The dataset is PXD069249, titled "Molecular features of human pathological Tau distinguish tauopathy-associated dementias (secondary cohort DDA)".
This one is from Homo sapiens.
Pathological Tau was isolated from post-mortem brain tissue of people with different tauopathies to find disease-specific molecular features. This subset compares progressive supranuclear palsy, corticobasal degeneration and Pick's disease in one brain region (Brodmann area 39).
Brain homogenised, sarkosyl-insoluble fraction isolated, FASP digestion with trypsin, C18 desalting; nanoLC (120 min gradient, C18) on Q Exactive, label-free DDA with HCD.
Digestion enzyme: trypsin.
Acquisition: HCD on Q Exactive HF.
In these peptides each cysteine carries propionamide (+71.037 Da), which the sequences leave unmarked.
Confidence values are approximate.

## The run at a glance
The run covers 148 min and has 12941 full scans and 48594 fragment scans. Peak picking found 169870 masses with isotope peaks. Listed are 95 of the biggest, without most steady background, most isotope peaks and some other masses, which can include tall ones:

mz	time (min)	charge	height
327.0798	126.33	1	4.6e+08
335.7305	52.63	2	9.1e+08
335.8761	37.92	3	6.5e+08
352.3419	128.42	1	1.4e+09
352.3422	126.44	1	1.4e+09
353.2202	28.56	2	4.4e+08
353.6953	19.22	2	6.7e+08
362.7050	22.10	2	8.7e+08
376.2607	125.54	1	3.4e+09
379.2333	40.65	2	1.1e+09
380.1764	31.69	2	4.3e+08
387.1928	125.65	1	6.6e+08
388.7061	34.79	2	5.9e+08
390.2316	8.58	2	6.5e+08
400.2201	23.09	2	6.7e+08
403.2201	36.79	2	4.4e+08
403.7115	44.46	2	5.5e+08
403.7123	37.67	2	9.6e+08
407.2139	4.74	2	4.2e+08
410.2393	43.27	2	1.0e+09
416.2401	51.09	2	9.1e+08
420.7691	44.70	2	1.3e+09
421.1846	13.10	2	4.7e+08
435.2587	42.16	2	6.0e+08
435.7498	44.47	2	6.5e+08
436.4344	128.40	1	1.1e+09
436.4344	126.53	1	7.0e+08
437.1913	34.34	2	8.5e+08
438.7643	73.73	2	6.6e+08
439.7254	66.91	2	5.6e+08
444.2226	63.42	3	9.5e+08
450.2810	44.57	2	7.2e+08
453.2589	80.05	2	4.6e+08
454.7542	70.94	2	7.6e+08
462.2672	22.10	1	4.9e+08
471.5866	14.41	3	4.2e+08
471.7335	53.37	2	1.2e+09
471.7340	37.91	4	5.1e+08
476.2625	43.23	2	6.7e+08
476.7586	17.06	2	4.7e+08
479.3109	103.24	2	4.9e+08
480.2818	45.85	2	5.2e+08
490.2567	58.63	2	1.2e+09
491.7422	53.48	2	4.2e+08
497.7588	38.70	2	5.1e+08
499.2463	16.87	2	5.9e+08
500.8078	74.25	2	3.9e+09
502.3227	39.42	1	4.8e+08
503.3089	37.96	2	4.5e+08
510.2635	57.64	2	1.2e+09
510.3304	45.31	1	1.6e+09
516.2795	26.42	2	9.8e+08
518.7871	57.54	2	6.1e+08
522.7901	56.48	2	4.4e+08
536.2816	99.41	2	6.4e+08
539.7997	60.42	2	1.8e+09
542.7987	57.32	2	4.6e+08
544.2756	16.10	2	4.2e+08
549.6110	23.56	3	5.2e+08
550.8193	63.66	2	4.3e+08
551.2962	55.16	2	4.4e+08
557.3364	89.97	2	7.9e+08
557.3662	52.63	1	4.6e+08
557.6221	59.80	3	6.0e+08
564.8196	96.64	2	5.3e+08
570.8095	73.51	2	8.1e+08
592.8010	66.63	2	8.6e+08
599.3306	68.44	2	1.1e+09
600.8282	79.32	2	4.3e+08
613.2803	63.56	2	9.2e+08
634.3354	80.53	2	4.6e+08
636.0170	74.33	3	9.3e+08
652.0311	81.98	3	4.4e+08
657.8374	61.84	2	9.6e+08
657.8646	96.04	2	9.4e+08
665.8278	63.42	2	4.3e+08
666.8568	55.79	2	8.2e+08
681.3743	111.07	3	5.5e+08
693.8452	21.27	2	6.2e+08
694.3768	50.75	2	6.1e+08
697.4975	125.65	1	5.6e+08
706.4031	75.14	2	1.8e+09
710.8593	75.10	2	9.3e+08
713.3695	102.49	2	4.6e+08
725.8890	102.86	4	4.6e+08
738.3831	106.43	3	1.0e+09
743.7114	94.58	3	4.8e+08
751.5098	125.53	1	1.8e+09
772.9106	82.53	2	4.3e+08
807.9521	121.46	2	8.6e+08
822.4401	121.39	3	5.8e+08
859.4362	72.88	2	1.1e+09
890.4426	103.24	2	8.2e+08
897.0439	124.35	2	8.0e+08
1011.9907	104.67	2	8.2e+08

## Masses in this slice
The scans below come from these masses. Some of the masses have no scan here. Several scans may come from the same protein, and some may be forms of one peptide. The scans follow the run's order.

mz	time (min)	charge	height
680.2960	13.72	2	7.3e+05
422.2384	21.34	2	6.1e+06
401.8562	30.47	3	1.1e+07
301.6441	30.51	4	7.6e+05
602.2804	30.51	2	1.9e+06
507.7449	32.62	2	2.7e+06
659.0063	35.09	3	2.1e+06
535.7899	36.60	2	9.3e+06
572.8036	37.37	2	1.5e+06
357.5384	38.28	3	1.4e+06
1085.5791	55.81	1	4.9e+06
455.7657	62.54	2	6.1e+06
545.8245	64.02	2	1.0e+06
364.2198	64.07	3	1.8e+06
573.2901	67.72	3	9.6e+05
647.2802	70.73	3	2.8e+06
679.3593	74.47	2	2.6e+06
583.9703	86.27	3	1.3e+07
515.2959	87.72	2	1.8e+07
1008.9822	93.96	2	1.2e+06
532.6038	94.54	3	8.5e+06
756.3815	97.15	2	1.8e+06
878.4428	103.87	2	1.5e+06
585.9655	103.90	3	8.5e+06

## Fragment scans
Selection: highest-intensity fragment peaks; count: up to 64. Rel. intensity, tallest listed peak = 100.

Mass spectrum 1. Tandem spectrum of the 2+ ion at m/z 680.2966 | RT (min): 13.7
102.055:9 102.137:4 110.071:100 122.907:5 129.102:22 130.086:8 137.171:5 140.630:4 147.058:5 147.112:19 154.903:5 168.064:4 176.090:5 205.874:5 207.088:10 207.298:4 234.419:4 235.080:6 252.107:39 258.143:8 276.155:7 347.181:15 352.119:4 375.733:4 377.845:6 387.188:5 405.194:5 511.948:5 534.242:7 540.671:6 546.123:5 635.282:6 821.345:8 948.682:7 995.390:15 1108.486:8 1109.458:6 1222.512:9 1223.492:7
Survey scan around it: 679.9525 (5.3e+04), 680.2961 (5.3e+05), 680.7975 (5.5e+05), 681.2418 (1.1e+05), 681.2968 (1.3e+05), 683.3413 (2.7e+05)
Putative peptide: HNLCGETEEEK
Posterior probability: 99%
Marked peaks:
102.055	imm. E
110.071	imm. H
129.102	y1-H2O
130.086	y1-NH3
147.112	y1
235.080	b2-NH3
252.107	b2
258.143	y2-H2O
276.155	y2
347.181	b3-H2O
387.188	y3-H2O
405.194	y3
534.242	y4
635.282	y5
821.345	y7
995.390	y8
1108.486	y9
1222.512	y10

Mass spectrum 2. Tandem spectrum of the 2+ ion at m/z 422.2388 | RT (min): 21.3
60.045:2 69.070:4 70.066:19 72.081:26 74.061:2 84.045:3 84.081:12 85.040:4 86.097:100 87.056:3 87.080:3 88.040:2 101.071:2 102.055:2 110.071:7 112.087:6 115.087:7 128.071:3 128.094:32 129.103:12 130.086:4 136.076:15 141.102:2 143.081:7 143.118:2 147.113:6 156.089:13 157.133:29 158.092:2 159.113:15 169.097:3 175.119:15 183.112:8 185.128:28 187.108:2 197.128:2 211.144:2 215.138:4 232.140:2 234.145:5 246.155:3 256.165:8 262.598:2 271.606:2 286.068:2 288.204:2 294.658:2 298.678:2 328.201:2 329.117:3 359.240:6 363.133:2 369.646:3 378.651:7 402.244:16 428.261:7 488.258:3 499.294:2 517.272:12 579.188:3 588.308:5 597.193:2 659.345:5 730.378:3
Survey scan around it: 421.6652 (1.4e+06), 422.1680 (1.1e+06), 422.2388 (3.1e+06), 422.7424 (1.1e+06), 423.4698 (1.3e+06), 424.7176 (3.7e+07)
Putative peptide: IAAAN[Deamidated]GIGR
Posterior probability: 99%
Marked peaks:
86.097	imm. L/I
112.087	imm. R-NH3
115.087	internal AA-CO
143.081	internal AA
157.133	a2
158.092	y1-NH3
175.119	y1
185.128	b2
232.140	y2
256.165	b3
294.658	y6^2
328.201	y3-NH3
402.244	y4
517.272	y5
588.308	y6
659.345	y7
730.378	y8

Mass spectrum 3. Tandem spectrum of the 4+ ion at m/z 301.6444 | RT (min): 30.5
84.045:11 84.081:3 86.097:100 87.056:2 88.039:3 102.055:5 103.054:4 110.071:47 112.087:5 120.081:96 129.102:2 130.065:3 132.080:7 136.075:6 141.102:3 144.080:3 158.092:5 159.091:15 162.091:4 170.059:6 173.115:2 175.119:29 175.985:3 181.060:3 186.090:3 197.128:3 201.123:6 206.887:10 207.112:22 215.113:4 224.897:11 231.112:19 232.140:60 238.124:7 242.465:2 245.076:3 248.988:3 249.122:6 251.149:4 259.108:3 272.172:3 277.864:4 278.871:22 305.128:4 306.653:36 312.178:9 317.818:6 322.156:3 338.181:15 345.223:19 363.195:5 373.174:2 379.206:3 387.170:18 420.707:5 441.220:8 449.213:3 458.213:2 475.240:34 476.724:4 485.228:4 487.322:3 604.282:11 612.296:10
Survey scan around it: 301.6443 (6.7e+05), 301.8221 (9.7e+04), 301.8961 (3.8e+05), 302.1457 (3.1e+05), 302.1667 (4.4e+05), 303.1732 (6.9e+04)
Putative peptide: SFEDIHHYR
Posterior probability: 99%
Marked peaks:
84.045	imm. E-H2O
86.097	imm. L/I
88.039	imm. D
102.055	imm. E
110.071	imm. H
112.087	imm. R-NH3
120.081	imm. F
136.075	imm. Y
158.092	y1-NH3
175.119	y1
207.112	a2
238.124	y3^2
242.465	y5^3
245.076	internal ED
251.149	internal IH
306.653	y4^2
338.181	y2
363.195	y5^2
420.707	y6^2
458.213	y3-NH3
475.240	y3
485.228	y7^2
612.296	y4

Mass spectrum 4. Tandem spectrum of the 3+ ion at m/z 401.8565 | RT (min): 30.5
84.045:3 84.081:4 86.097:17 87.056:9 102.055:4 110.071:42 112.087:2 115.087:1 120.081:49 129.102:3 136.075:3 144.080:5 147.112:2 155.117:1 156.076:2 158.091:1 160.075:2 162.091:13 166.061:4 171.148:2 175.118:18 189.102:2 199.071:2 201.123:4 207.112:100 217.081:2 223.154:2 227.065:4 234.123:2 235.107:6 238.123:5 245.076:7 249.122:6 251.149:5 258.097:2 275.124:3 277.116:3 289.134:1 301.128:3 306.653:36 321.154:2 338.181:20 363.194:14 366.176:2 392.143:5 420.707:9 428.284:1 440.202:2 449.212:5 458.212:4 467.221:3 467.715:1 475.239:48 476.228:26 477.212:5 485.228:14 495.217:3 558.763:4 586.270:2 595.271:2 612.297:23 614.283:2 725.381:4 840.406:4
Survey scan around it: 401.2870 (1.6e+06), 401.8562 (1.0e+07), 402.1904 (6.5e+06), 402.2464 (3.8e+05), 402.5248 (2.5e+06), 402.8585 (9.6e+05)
The same neutral mass as scan 3, in a different charge state and at about the same time. Recurring here: that scan's y2, y3, y3^2, y4, y4^2, y5^2, y6^2 and y7^2.
Putative peptide: SFEDIHHYR
Posterior probability: 99%
Marked peaks:
84.045	imm. E-H2O
86.097	imm. L/I
102.055	imm. E
110.071	imm. H
112.087	imm. R-NH3
120.081	imm. F
136.075	imm. Y
158.091	y1-NH3
175.118	y1
207.112	a2
217.081	internal ED-CO
223.154	internal IH-CO
227.065	internal ED-H2O
235.107	b2
238.123	y3^2
245.076	internal ED
249.122	internal FE-CO
251.149	internal IH
275.124	internal HH
277.116	internal FE
301.128	internal HY
306.653	y4^2
321.154	y2-NH3
338.181	y2
363.194	y5^2
366.176	internal DIH
392.143	internal FED
420.707	y6^2
458.212	y3-NH3
475.239	y3
476.228	y7-H2O^2
485.228	y7^2
495.217	internal EDIH
558.763	y8^2
595.271	y4-NH3
612.297	y4
725.381	y5
840.406	y6

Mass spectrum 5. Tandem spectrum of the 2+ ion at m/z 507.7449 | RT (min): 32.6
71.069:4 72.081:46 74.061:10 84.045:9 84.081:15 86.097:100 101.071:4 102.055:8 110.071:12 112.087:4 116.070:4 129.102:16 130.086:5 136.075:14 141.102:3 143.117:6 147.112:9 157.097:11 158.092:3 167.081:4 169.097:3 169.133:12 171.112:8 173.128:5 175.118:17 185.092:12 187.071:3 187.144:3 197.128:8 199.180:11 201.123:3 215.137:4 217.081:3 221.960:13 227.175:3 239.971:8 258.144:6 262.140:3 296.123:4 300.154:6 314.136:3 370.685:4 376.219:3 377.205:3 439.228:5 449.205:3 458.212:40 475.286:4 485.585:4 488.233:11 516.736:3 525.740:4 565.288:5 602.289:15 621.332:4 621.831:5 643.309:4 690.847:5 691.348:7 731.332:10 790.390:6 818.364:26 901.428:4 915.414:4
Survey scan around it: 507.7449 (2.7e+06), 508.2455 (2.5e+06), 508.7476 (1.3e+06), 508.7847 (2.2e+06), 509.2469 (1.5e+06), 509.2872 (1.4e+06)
Putative peptide: VPSEYTYR
Posterior probability: 90%
Marked peaks:
72.081	imm. V
74.061	imm. T
84.045	imm. E-H2O
102.055	imm. E
112.087	imm. R-NH3
136.075	imm. Y
158.092	y1-NH3
169.133	a2
175.118	y1
197.128	b2
296.123	internal PSE-H2O
314.136	internal PSE
439.228	y3
449.205	y7-H2O^2
458.212	y7^2
602.289	y4
731.332	y5
818.364	y6
915.414	y7

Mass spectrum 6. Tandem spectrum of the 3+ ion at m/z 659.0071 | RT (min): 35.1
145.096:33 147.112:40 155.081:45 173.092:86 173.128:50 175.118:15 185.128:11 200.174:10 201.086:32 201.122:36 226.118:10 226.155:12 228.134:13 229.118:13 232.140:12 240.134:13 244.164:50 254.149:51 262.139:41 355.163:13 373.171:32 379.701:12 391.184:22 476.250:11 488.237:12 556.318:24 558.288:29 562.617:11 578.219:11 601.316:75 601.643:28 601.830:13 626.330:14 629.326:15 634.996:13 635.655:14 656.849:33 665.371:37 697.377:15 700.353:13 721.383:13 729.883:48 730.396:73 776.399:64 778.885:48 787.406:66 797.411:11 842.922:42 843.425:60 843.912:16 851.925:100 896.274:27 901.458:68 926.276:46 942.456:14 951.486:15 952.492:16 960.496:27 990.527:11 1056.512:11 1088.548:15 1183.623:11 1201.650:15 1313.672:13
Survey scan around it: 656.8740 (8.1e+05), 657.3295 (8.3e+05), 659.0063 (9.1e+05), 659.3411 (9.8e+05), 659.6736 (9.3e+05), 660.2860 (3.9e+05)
Putative peptide: ASQGGVISITISSDWAEPR as its M+1 isotope
Posterior probability: 20%
Other candidates: TAVMKELYSFLHHQNR as its M+1 isotope, 15%; another sequence or form, 65%
Another sequence also explains some of the peaks.
Marked peaks (top candidate):
175.118	y1
700.353	b8
787.406	y14^2
1183.623	b13-H2O
1201.650	b13

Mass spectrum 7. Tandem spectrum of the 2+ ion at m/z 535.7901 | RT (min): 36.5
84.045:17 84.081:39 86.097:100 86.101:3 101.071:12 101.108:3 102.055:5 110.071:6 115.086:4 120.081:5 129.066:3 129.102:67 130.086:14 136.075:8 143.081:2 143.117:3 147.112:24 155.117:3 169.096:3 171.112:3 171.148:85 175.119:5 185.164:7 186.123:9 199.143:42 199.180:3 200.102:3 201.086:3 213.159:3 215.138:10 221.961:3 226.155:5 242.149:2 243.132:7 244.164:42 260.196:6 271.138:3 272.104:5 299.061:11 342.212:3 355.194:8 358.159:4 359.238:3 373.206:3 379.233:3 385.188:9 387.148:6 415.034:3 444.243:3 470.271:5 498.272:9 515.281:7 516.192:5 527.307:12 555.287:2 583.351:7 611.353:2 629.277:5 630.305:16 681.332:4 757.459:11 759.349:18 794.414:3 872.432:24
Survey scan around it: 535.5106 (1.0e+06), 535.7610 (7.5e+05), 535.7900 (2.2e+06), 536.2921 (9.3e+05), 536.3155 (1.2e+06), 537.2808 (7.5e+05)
Putative peptide: VVIEDAAEPK
Posterior probability: 99%
Marked peaks:
84.045	imm. E-H2O
84.081	imm. K-NH3
86.097	imm. L/I
101.108	imm. K
102.055	imm. E
115.086	internal AA-CO
129.102	y1-H2O
130.086	y1-NH3
143.081	internal AA
147.112	y1
171.148	a2
185.164	internal VI-CO
199.143	b2
201.086	internal AE
213.159	internal VI
215.138	internal IE-CO
226.155	y2-H2O
243.132	internal IE
244.164	y2
355.194	y3-H2O
358.159	internal IED
373.206	y3
387.148	internal EDAA
444.243	y4
515.281	y5
630.305	y6
759.349	y7
872.432	y8

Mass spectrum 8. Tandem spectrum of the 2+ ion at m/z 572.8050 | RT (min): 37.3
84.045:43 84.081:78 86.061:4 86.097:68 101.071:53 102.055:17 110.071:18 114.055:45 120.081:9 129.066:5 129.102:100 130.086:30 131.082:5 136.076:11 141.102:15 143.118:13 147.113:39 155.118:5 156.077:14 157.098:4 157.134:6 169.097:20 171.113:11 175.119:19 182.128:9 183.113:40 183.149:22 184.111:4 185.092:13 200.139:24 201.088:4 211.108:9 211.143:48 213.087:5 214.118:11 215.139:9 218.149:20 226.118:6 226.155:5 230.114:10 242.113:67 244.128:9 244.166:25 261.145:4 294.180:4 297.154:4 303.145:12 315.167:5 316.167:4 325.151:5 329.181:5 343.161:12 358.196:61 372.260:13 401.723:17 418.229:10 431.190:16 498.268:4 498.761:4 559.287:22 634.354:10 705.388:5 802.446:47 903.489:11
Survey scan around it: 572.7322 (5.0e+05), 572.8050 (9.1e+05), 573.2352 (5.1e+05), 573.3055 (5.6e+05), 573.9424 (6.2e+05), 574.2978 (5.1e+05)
Putative peptide: [Acetyl]-AQTPAFDKPK
Posterior probability: 99%
Marked peaks:
84.045	imm. Q-NH3
84.081	imm. K-NH3
86.061	a1
101.071	imm. Q
114.055	b1
120.081	imm. F
129.102	y1-H2O
130.086	y1-NH3
147.113	y1
214.118	a2
226.155	y2-H2O
242.113	b2
244.166	y2
315.167	a3
316.167	internal PAF
325.151	b3-H2O
343.161	b3
372.260	y3
401.723	y7^2
431.190	internal PAFD
559.287	internal PAFDK
634.354	y5
705.388	y6
802.446	y7
903.489	y8

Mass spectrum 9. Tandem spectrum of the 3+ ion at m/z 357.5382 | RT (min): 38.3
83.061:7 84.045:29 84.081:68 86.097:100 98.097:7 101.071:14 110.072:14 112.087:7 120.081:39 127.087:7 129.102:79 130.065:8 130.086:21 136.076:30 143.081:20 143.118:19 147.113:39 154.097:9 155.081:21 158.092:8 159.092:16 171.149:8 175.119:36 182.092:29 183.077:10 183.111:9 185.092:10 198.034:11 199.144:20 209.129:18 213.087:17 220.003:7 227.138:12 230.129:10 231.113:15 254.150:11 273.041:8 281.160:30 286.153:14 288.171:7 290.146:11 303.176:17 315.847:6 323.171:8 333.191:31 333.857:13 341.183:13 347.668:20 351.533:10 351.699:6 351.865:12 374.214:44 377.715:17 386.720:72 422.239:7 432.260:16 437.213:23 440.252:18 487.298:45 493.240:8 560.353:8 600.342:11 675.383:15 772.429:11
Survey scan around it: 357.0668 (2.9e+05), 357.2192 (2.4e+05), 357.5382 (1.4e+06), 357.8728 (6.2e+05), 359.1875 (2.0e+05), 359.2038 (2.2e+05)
Putative peptide: QAVPDKVWK
Posterior probability: 99%
Marked peaks:
84.045	imm. Q-NH3
84.081	imm. K-NH3
101.071	a1
129.102	y1-H2O
130.086	y1-NH3
147.113	y1
159.092	imm. W
182.092	b2-H2O
183.077	b2-NH3
281.160	b3-H2O
333.191	y2
341.183	internal PDK
351.533	parent-H2O^3
351.865	parent-NH3^3
377.715	y6-H2O^2
386.720	y6^2
432.260	y3
440.252	internal VPDK
493.240	b5-H2O
560.353	y4
675.383	y5
772.429	y6

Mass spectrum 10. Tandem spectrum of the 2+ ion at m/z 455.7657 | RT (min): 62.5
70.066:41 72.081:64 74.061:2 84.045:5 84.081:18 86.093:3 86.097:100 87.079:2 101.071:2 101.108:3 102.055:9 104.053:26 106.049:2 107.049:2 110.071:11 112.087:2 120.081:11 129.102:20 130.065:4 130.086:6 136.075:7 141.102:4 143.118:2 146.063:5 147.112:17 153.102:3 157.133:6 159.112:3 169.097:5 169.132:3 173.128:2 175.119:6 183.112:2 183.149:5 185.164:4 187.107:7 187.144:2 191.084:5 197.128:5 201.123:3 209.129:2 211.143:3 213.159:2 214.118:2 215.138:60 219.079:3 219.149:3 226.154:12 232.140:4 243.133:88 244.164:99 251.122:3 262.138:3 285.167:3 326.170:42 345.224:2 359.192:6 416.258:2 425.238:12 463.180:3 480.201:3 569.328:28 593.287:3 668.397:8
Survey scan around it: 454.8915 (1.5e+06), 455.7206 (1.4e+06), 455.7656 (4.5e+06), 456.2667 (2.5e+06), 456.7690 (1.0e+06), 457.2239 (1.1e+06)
Putative peptide: ELPLVPDK
Posterior probability: 80%
Other candidates: another sequence or form, 20%
Marked peaks:
70.066	imm. P
72.081	imm. V
84.045	imm. E-H2O
84.081	imm. K-NH3
86.097	imm. L/I
101.108	imm. K
102.055	a1
129.102	y1-H2O
130.086	y1-NH3
147.112	y1
169.132	internal VP-CO
183.149	internal LP-CO
185.164	internal LV-CO
197.128	internal VP
211.143	internal LP
213.159	internal LV
215.138	a2
243.133	b2
262.138	y2
359.192	y3
425.238	internal LVPD
668.397	y6

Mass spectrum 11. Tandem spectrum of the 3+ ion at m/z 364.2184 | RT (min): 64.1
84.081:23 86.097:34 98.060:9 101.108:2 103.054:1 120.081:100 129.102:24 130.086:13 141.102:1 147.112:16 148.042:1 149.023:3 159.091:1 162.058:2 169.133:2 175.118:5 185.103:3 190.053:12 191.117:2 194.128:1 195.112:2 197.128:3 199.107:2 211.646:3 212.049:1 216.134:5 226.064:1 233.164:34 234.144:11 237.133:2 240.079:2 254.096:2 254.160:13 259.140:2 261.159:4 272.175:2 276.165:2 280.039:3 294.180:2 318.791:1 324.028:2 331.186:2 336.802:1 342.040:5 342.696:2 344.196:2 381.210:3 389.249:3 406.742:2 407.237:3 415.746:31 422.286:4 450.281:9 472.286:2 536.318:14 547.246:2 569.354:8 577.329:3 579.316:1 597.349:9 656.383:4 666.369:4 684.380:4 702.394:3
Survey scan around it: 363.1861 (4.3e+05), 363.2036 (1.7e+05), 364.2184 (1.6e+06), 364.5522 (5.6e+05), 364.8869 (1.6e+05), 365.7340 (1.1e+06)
Putative peptide: FLPRPVFSK
Posterior probability: 99%
Marked peaks:
84.081	imm. K-NH3
86.097	imm. L/I
101.108	imm. K
120.081	imm. F
129.102	y1-H2O
130.086	y1-NH3
147.112	y1
169.133	internal PV-CO
197.128	internal PV
216.134	y2-H2O
233.164	a2
234.144	y2
254.160	internal PR
261.159	b2
344.196	internal PVF
381.210	y3
406.742	y7-H2O^2
407.237	y7-NH3^2
415.746	y7^2
450.281	internal PRPV
472.286	y8^2
577.329	y5
597.349	internal PRPVF
684.380	internal PRPVFS

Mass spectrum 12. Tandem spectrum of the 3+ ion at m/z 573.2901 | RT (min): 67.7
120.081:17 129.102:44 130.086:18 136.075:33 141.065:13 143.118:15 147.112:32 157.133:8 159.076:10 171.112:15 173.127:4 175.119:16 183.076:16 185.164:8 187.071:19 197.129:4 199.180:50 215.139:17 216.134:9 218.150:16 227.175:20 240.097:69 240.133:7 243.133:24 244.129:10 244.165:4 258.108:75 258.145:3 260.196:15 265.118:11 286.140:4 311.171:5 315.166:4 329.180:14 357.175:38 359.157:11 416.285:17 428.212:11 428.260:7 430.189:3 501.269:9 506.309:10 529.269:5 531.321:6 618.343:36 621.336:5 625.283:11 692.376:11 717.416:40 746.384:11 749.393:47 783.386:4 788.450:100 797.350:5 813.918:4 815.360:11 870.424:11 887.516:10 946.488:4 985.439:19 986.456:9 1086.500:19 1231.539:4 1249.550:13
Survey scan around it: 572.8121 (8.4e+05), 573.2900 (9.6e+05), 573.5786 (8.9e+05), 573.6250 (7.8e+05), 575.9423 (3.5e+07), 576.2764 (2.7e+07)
Putative peptide: LLLEYTDSSYEEKK
Posterior probability: 99%
Marked peaks:
129.102	y1-H2O
130.086	y1-NH3
136.075	imm. Y
147.112	y1
199.180	a2
227.175	b2
258.145	y4-H2O^2
625.283	y10^2
783.386	y6
870.424	y7
985.439	y8
1086.500	y9
1231.539	y10-H2O
1249.550	y10

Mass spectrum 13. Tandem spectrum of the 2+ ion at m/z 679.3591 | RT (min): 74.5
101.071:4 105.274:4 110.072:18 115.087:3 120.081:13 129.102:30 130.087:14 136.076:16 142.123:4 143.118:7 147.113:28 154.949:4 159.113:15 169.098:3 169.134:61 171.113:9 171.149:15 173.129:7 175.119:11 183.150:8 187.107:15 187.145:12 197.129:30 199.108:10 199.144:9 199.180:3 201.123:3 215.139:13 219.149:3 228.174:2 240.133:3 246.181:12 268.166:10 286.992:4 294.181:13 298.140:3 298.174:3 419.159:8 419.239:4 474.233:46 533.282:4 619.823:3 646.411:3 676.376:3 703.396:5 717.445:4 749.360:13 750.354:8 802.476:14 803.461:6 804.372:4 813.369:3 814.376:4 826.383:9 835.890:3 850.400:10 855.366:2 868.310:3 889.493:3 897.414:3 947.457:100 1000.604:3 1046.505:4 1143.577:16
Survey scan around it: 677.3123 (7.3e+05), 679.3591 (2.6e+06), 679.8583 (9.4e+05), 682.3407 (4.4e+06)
Putative peptide: ITPVPTSENPFR
Posterior probability: 99%
Marked peaks:
120.081	imm. F
171.113	internal TP-CO
175.119	y1
187.145	a2
197.129	b2-H2O
199.108	internal TP
215.139	b2
294.181	b3-H2O
298.174	internal TPV
419.239	y3
474.233	y8^2
533.282	y4
749.360	y6
850.400	y7
947.457	y8
1143.577	y10

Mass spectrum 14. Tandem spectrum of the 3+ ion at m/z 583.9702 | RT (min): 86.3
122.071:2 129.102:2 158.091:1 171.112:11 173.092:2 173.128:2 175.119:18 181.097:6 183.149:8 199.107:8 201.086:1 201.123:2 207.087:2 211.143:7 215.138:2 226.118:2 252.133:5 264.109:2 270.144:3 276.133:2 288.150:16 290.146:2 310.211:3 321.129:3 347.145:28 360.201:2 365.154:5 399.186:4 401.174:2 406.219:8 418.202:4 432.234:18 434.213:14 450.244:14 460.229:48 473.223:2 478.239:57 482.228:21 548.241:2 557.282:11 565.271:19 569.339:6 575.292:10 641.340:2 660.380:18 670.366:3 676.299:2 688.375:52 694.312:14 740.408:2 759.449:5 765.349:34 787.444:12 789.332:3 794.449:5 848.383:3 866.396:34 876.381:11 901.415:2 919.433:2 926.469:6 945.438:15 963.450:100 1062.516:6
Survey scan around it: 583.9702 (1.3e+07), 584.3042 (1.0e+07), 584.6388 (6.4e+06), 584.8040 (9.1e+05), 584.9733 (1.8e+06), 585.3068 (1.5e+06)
Putative peptide: GVM[Oxidation]GTILTM[Oxidation]VRTEGPR
Posterior probability: 60%
Other candidates: another sequence or form, 40%
Marked peaks:
129.102	a2
158.091	y1-NH3
175.119	y1
276.133	a3
557.282	b6-H2O
575.292	b6
660.380	a7
670.366	b7-H2O
688.375	b7
1062.516	y9

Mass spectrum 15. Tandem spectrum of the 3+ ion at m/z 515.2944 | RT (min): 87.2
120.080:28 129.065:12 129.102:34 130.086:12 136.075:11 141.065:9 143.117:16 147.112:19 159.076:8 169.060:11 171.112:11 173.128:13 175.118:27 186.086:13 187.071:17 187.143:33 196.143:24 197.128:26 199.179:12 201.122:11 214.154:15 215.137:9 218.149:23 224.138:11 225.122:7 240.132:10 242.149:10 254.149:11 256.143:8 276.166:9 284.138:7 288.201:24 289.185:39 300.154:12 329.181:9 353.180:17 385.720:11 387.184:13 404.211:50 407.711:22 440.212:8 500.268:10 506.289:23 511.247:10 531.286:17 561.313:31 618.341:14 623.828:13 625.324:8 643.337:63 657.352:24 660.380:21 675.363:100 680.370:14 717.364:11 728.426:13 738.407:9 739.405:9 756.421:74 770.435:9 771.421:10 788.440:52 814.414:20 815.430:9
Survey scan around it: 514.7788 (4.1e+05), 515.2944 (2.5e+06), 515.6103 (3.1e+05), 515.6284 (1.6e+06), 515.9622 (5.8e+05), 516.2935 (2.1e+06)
Putative peptide: KQSLGELIGTLN[Deamidated]AAK
Posterior probability: 98%
Marked peaks:
120.080	b2-H2O^2
129.102	y1-H2O
130.086	y1-NH3
141.065	internal GT-H2O
143.117	internal LG-CO
147.112	y1
159.076	internal GT
169.060	internal GE-H2O
171.112	internal LG
187.071	internal GE
187.143	internal TL-CO
197.128	internal TL-H2O
201.122	y2-NH3
215.137	internal TL
218.149	y2
240.132	b2-NH3
289.185	y3
300.154	internal LGE
329.181	y7-H2O^2
385.720	y8-H2O^2
387.184	y4-NH3
404.211	y4
500.268	y5-NH3
618.341	y6
625.324	b6-H2O
643.337	b6
657.352	y7-H2O
675.363	y7
728.426	a7
738.407	b7-H2O
756.421	b7
770.435	y8-H2O
771.421	y8-NH3
788.440	y8

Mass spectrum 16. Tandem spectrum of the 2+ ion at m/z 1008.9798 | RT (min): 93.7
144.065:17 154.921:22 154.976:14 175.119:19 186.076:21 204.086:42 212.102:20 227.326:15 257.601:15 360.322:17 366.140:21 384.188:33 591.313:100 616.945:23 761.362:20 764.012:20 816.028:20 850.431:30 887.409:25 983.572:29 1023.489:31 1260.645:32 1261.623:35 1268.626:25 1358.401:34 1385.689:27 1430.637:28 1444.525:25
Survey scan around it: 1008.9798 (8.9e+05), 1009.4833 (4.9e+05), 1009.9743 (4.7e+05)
Putative peptide: no reliable match

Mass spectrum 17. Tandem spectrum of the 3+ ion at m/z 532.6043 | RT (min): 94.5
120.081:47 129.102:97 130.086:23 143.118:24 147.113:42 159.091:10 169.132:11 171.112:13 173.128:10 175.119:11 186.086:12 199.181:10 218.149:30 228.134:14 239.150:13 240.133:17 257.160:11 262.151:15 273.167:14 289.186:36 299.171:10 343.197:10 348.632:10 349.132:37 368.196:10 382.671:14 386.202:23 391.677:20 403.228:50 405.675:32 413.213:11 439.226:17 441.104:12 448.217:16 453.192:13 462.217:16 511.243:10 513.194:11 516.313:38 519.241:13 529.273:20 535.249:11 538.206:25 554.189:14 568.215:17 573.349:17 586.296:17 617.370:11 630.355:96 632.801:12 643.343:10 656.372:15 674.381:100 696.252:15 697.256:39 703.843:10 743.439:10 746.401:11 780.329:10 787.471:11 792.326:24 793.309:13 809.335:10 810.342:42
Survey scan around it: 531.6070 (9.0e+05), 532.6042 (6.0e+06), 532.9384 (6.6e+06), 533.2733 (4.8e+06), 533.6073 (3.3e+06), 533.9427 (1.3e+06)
Against scan 15, this peptide measures about 51.93 Da heavier. Recurring here: scan 15's y1, y2 and y3.
Putative peptide: KQSLGELIGTLNAAK, carrying an iron(III) ion in place of three protons (+52.911 Da) at an undetermined site
Posterior probability: 90%
Marked peaks:
120.081	b2-H2O^2
129.102	y1-H2O
130.086	y1-NH3
147.113	y1
218.149	y2
239.150	b2-H2O
240.133	b2-NH3
257.160	b2
289.186	y3
299.171	internal LNA
348.632	b6^2
386.202	y4-NH3
403.228	y4
516.313	y5
656.372	y7-H2O
674.381	y7
696.252	b6
787.471	y8
809.335	b7

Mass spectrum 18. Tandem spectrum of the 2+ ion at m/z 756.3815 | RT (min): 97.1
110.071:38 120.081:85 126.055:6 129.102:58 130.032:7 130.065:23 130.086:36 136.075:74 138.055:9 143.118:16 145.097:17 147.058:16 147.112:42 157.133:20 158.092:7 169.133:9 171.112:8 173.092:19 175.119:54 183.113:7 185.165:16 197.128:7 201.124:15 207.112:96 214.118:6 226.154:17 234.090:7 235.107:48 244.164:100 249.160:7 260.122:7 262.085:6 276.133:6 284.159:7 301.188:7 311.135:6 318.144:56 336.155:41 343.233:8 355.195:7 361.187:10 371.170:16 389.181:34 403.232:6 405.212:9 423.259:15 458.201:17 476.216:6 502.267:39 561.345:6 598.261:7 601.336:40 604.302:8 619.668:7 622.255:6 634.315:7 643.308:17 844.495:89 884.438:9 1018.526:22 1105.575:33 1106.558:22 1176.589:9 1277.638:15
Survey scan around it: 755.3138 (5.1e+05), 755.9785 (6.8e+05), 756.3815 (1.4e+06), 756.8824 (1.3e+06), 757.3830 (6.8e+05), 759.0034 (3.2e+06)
Putative peptide: SFTASCPVSAFVPK
Posterior probability: 99%
Marked peaks:
120.081	imm. F
129.102	y1-H2O
130.086	y1-NH3
145.097	internal TA-CO
147.112	y1
169.133	internal PV-CO
173.092	internal TA
197.128	internal PV
207.112	a2
226.154	y2-H2O
234.090	internal SC-CO
235.107	b2
244.164	y2
260.122	internal TAS
262.085	internal SC
284.159	internal PVS
318.144	b3-H2O
336.155	b3
343.233	y3
355.195	internal PVSA
371.170	internal CPV
389.181	b4-H2O
405.212	internal VSAF
476.216	b5-H2O
502.267	internal PVSAF
561.345	y5
601.336	internal PVSAFV
844.495	y8
1018.526	y9
1105.575	y10
1176.589	y11
1277.638	y12

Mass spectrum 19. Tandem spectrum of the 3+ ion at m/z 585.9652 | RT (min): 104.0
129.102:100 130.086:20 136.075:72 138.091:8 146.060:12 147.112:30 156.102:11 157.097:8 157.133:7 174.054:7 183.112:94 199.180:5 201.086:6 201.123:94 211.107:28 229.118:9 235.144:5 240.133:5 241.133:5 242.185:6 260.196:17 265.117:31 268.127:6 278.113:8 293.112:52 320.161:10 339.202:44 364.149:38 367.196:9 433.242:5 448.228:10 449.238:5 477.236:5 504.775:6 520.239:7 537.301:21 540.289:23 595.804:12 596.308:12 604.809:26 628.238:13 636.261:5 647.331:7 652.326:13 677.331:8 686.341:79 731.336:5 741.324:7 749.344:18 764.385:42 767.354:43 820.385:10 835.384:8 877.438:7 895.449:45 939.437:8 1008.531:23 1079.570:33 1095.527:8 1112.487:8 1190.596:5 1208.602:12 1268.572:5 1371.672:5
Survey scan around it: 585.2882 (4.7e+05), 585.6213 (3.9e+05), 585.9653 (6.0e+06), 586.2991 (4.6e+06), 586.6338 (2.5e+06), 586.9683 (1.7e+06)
Putative peptide: EVGVYEALKDDSW[Trp->Kynurenin]LK
Posterior probability: 90%
Marked peaks:
129.102	y1-H2O
130.086	y1-NH3
136.075	imm. Y
147.112	y1
157.097	internal VG
201.086	internal EA
201.123	a2
211.107	b2-H2O
229.118	b2
242.185	y2-H2O
260.196	y2
265.117	internal YE-CO
268.127	b3-H2O
278.113	internal SW[Trp->Kynurenin]
293.112	internal YE
320.161	internal GVY
364.149	internal YEA
367.196	b4-H2O
433.242	y3-NH3
448.228	y7^2
477.236	internal YEAL
504.775	y8^2
537.301	y4
540.289	y9^2
595.804	y10-H2O^2
596.308	y10-H2O^2 M+1
604.809	y10^2
652.326	y5
677.331	y11-H2O^2
686.341	y11^2
749.344	y6-H2O
764.385	y13^2
767.354	y6
877.438	y7-H2O
895.449	y7
1008.531	y8
1079.570	y9
1190.596	y10-H2O
1208.602	y10
1371.672	y11

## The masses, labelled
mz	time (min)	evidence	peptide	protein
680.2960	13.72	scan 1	HNLCGETEEEK	GSTM1 (or a close relative)
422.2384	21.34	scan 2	IAAAN[Deamidated]GIGR	PGM1
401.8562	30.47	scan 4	SFEDIHHYR	KRAS
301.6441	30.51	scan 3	SFEDIHHYR	KRAS
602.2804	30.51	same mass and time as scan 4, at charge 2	SFEDIHHYR	KRAS
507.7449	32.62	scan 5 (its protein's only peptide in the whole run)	VPSEYTYR	GFRA2 (rests on one peptide)
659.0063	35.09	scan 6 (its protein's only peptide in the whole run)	ASQGGVISITISSDWAEPR as its M+1 isotope (only a guess)	LCT, if the peptide is right (rests on one peptide)
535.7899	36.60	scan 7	VVIEDAAEPK	PALM
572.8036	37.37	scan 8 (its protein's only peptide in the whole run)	[Acetyl]-AQTPAFDKPK	ADA (rests on one peptide)
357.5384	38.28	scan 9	QAVPDKVWK	CDH13
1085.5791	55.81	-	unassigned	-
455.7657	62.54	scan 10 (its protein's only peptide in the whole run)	ELPLVPDK (uncertain)	ASXL3, if the peptide is right (rests on one peptide)
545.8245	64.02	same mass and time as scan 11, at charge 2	FLPRPVFSK	GSTM1
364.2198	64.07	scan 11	FLPRPVFSK	GSTM1
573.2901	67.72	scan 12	LLLEYTDSSYEEKK	GSTM1 (or a close relative)
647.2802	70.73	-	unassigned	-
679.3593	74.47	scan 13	ITPVPTSENPFR	GNG3
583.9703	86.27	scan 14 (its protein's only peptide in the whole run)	GVM[Oxidation]GTILTM[Oxidation]VRTEGPR (uncertain)	UCP2, if the peptide is right (rests on one peptide)
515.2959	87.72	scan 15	KQSLGELIGTLN[Deamidated]AAK	TPI1
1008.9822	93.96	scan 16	unassigned	-
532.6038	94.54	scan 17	KQSLGELIGTLNAAK plus an iron(III) ion in place of three protons (+52.911 Da), site not determined	TPI1
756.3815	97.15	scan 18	SFTASCPVSAFVPK	FAHD1
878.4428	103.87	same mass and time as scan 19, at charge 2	EVGVYEALKDDSW[Trp->Kynurenin]LK	MDH1
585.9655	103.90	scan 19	EVGVYEALKDDSW[Trp->Kynurenin]LK	MDH1

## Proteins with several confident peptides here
- Scans 1, 11 and 12: 3 peptides of Glutathione S-transferase Mu 1 (GSTM1, P09488). These scans cover residues 19-32, 84-94 and 203-211 of its 218 residues. 2 of the peptides could also come from a close relative.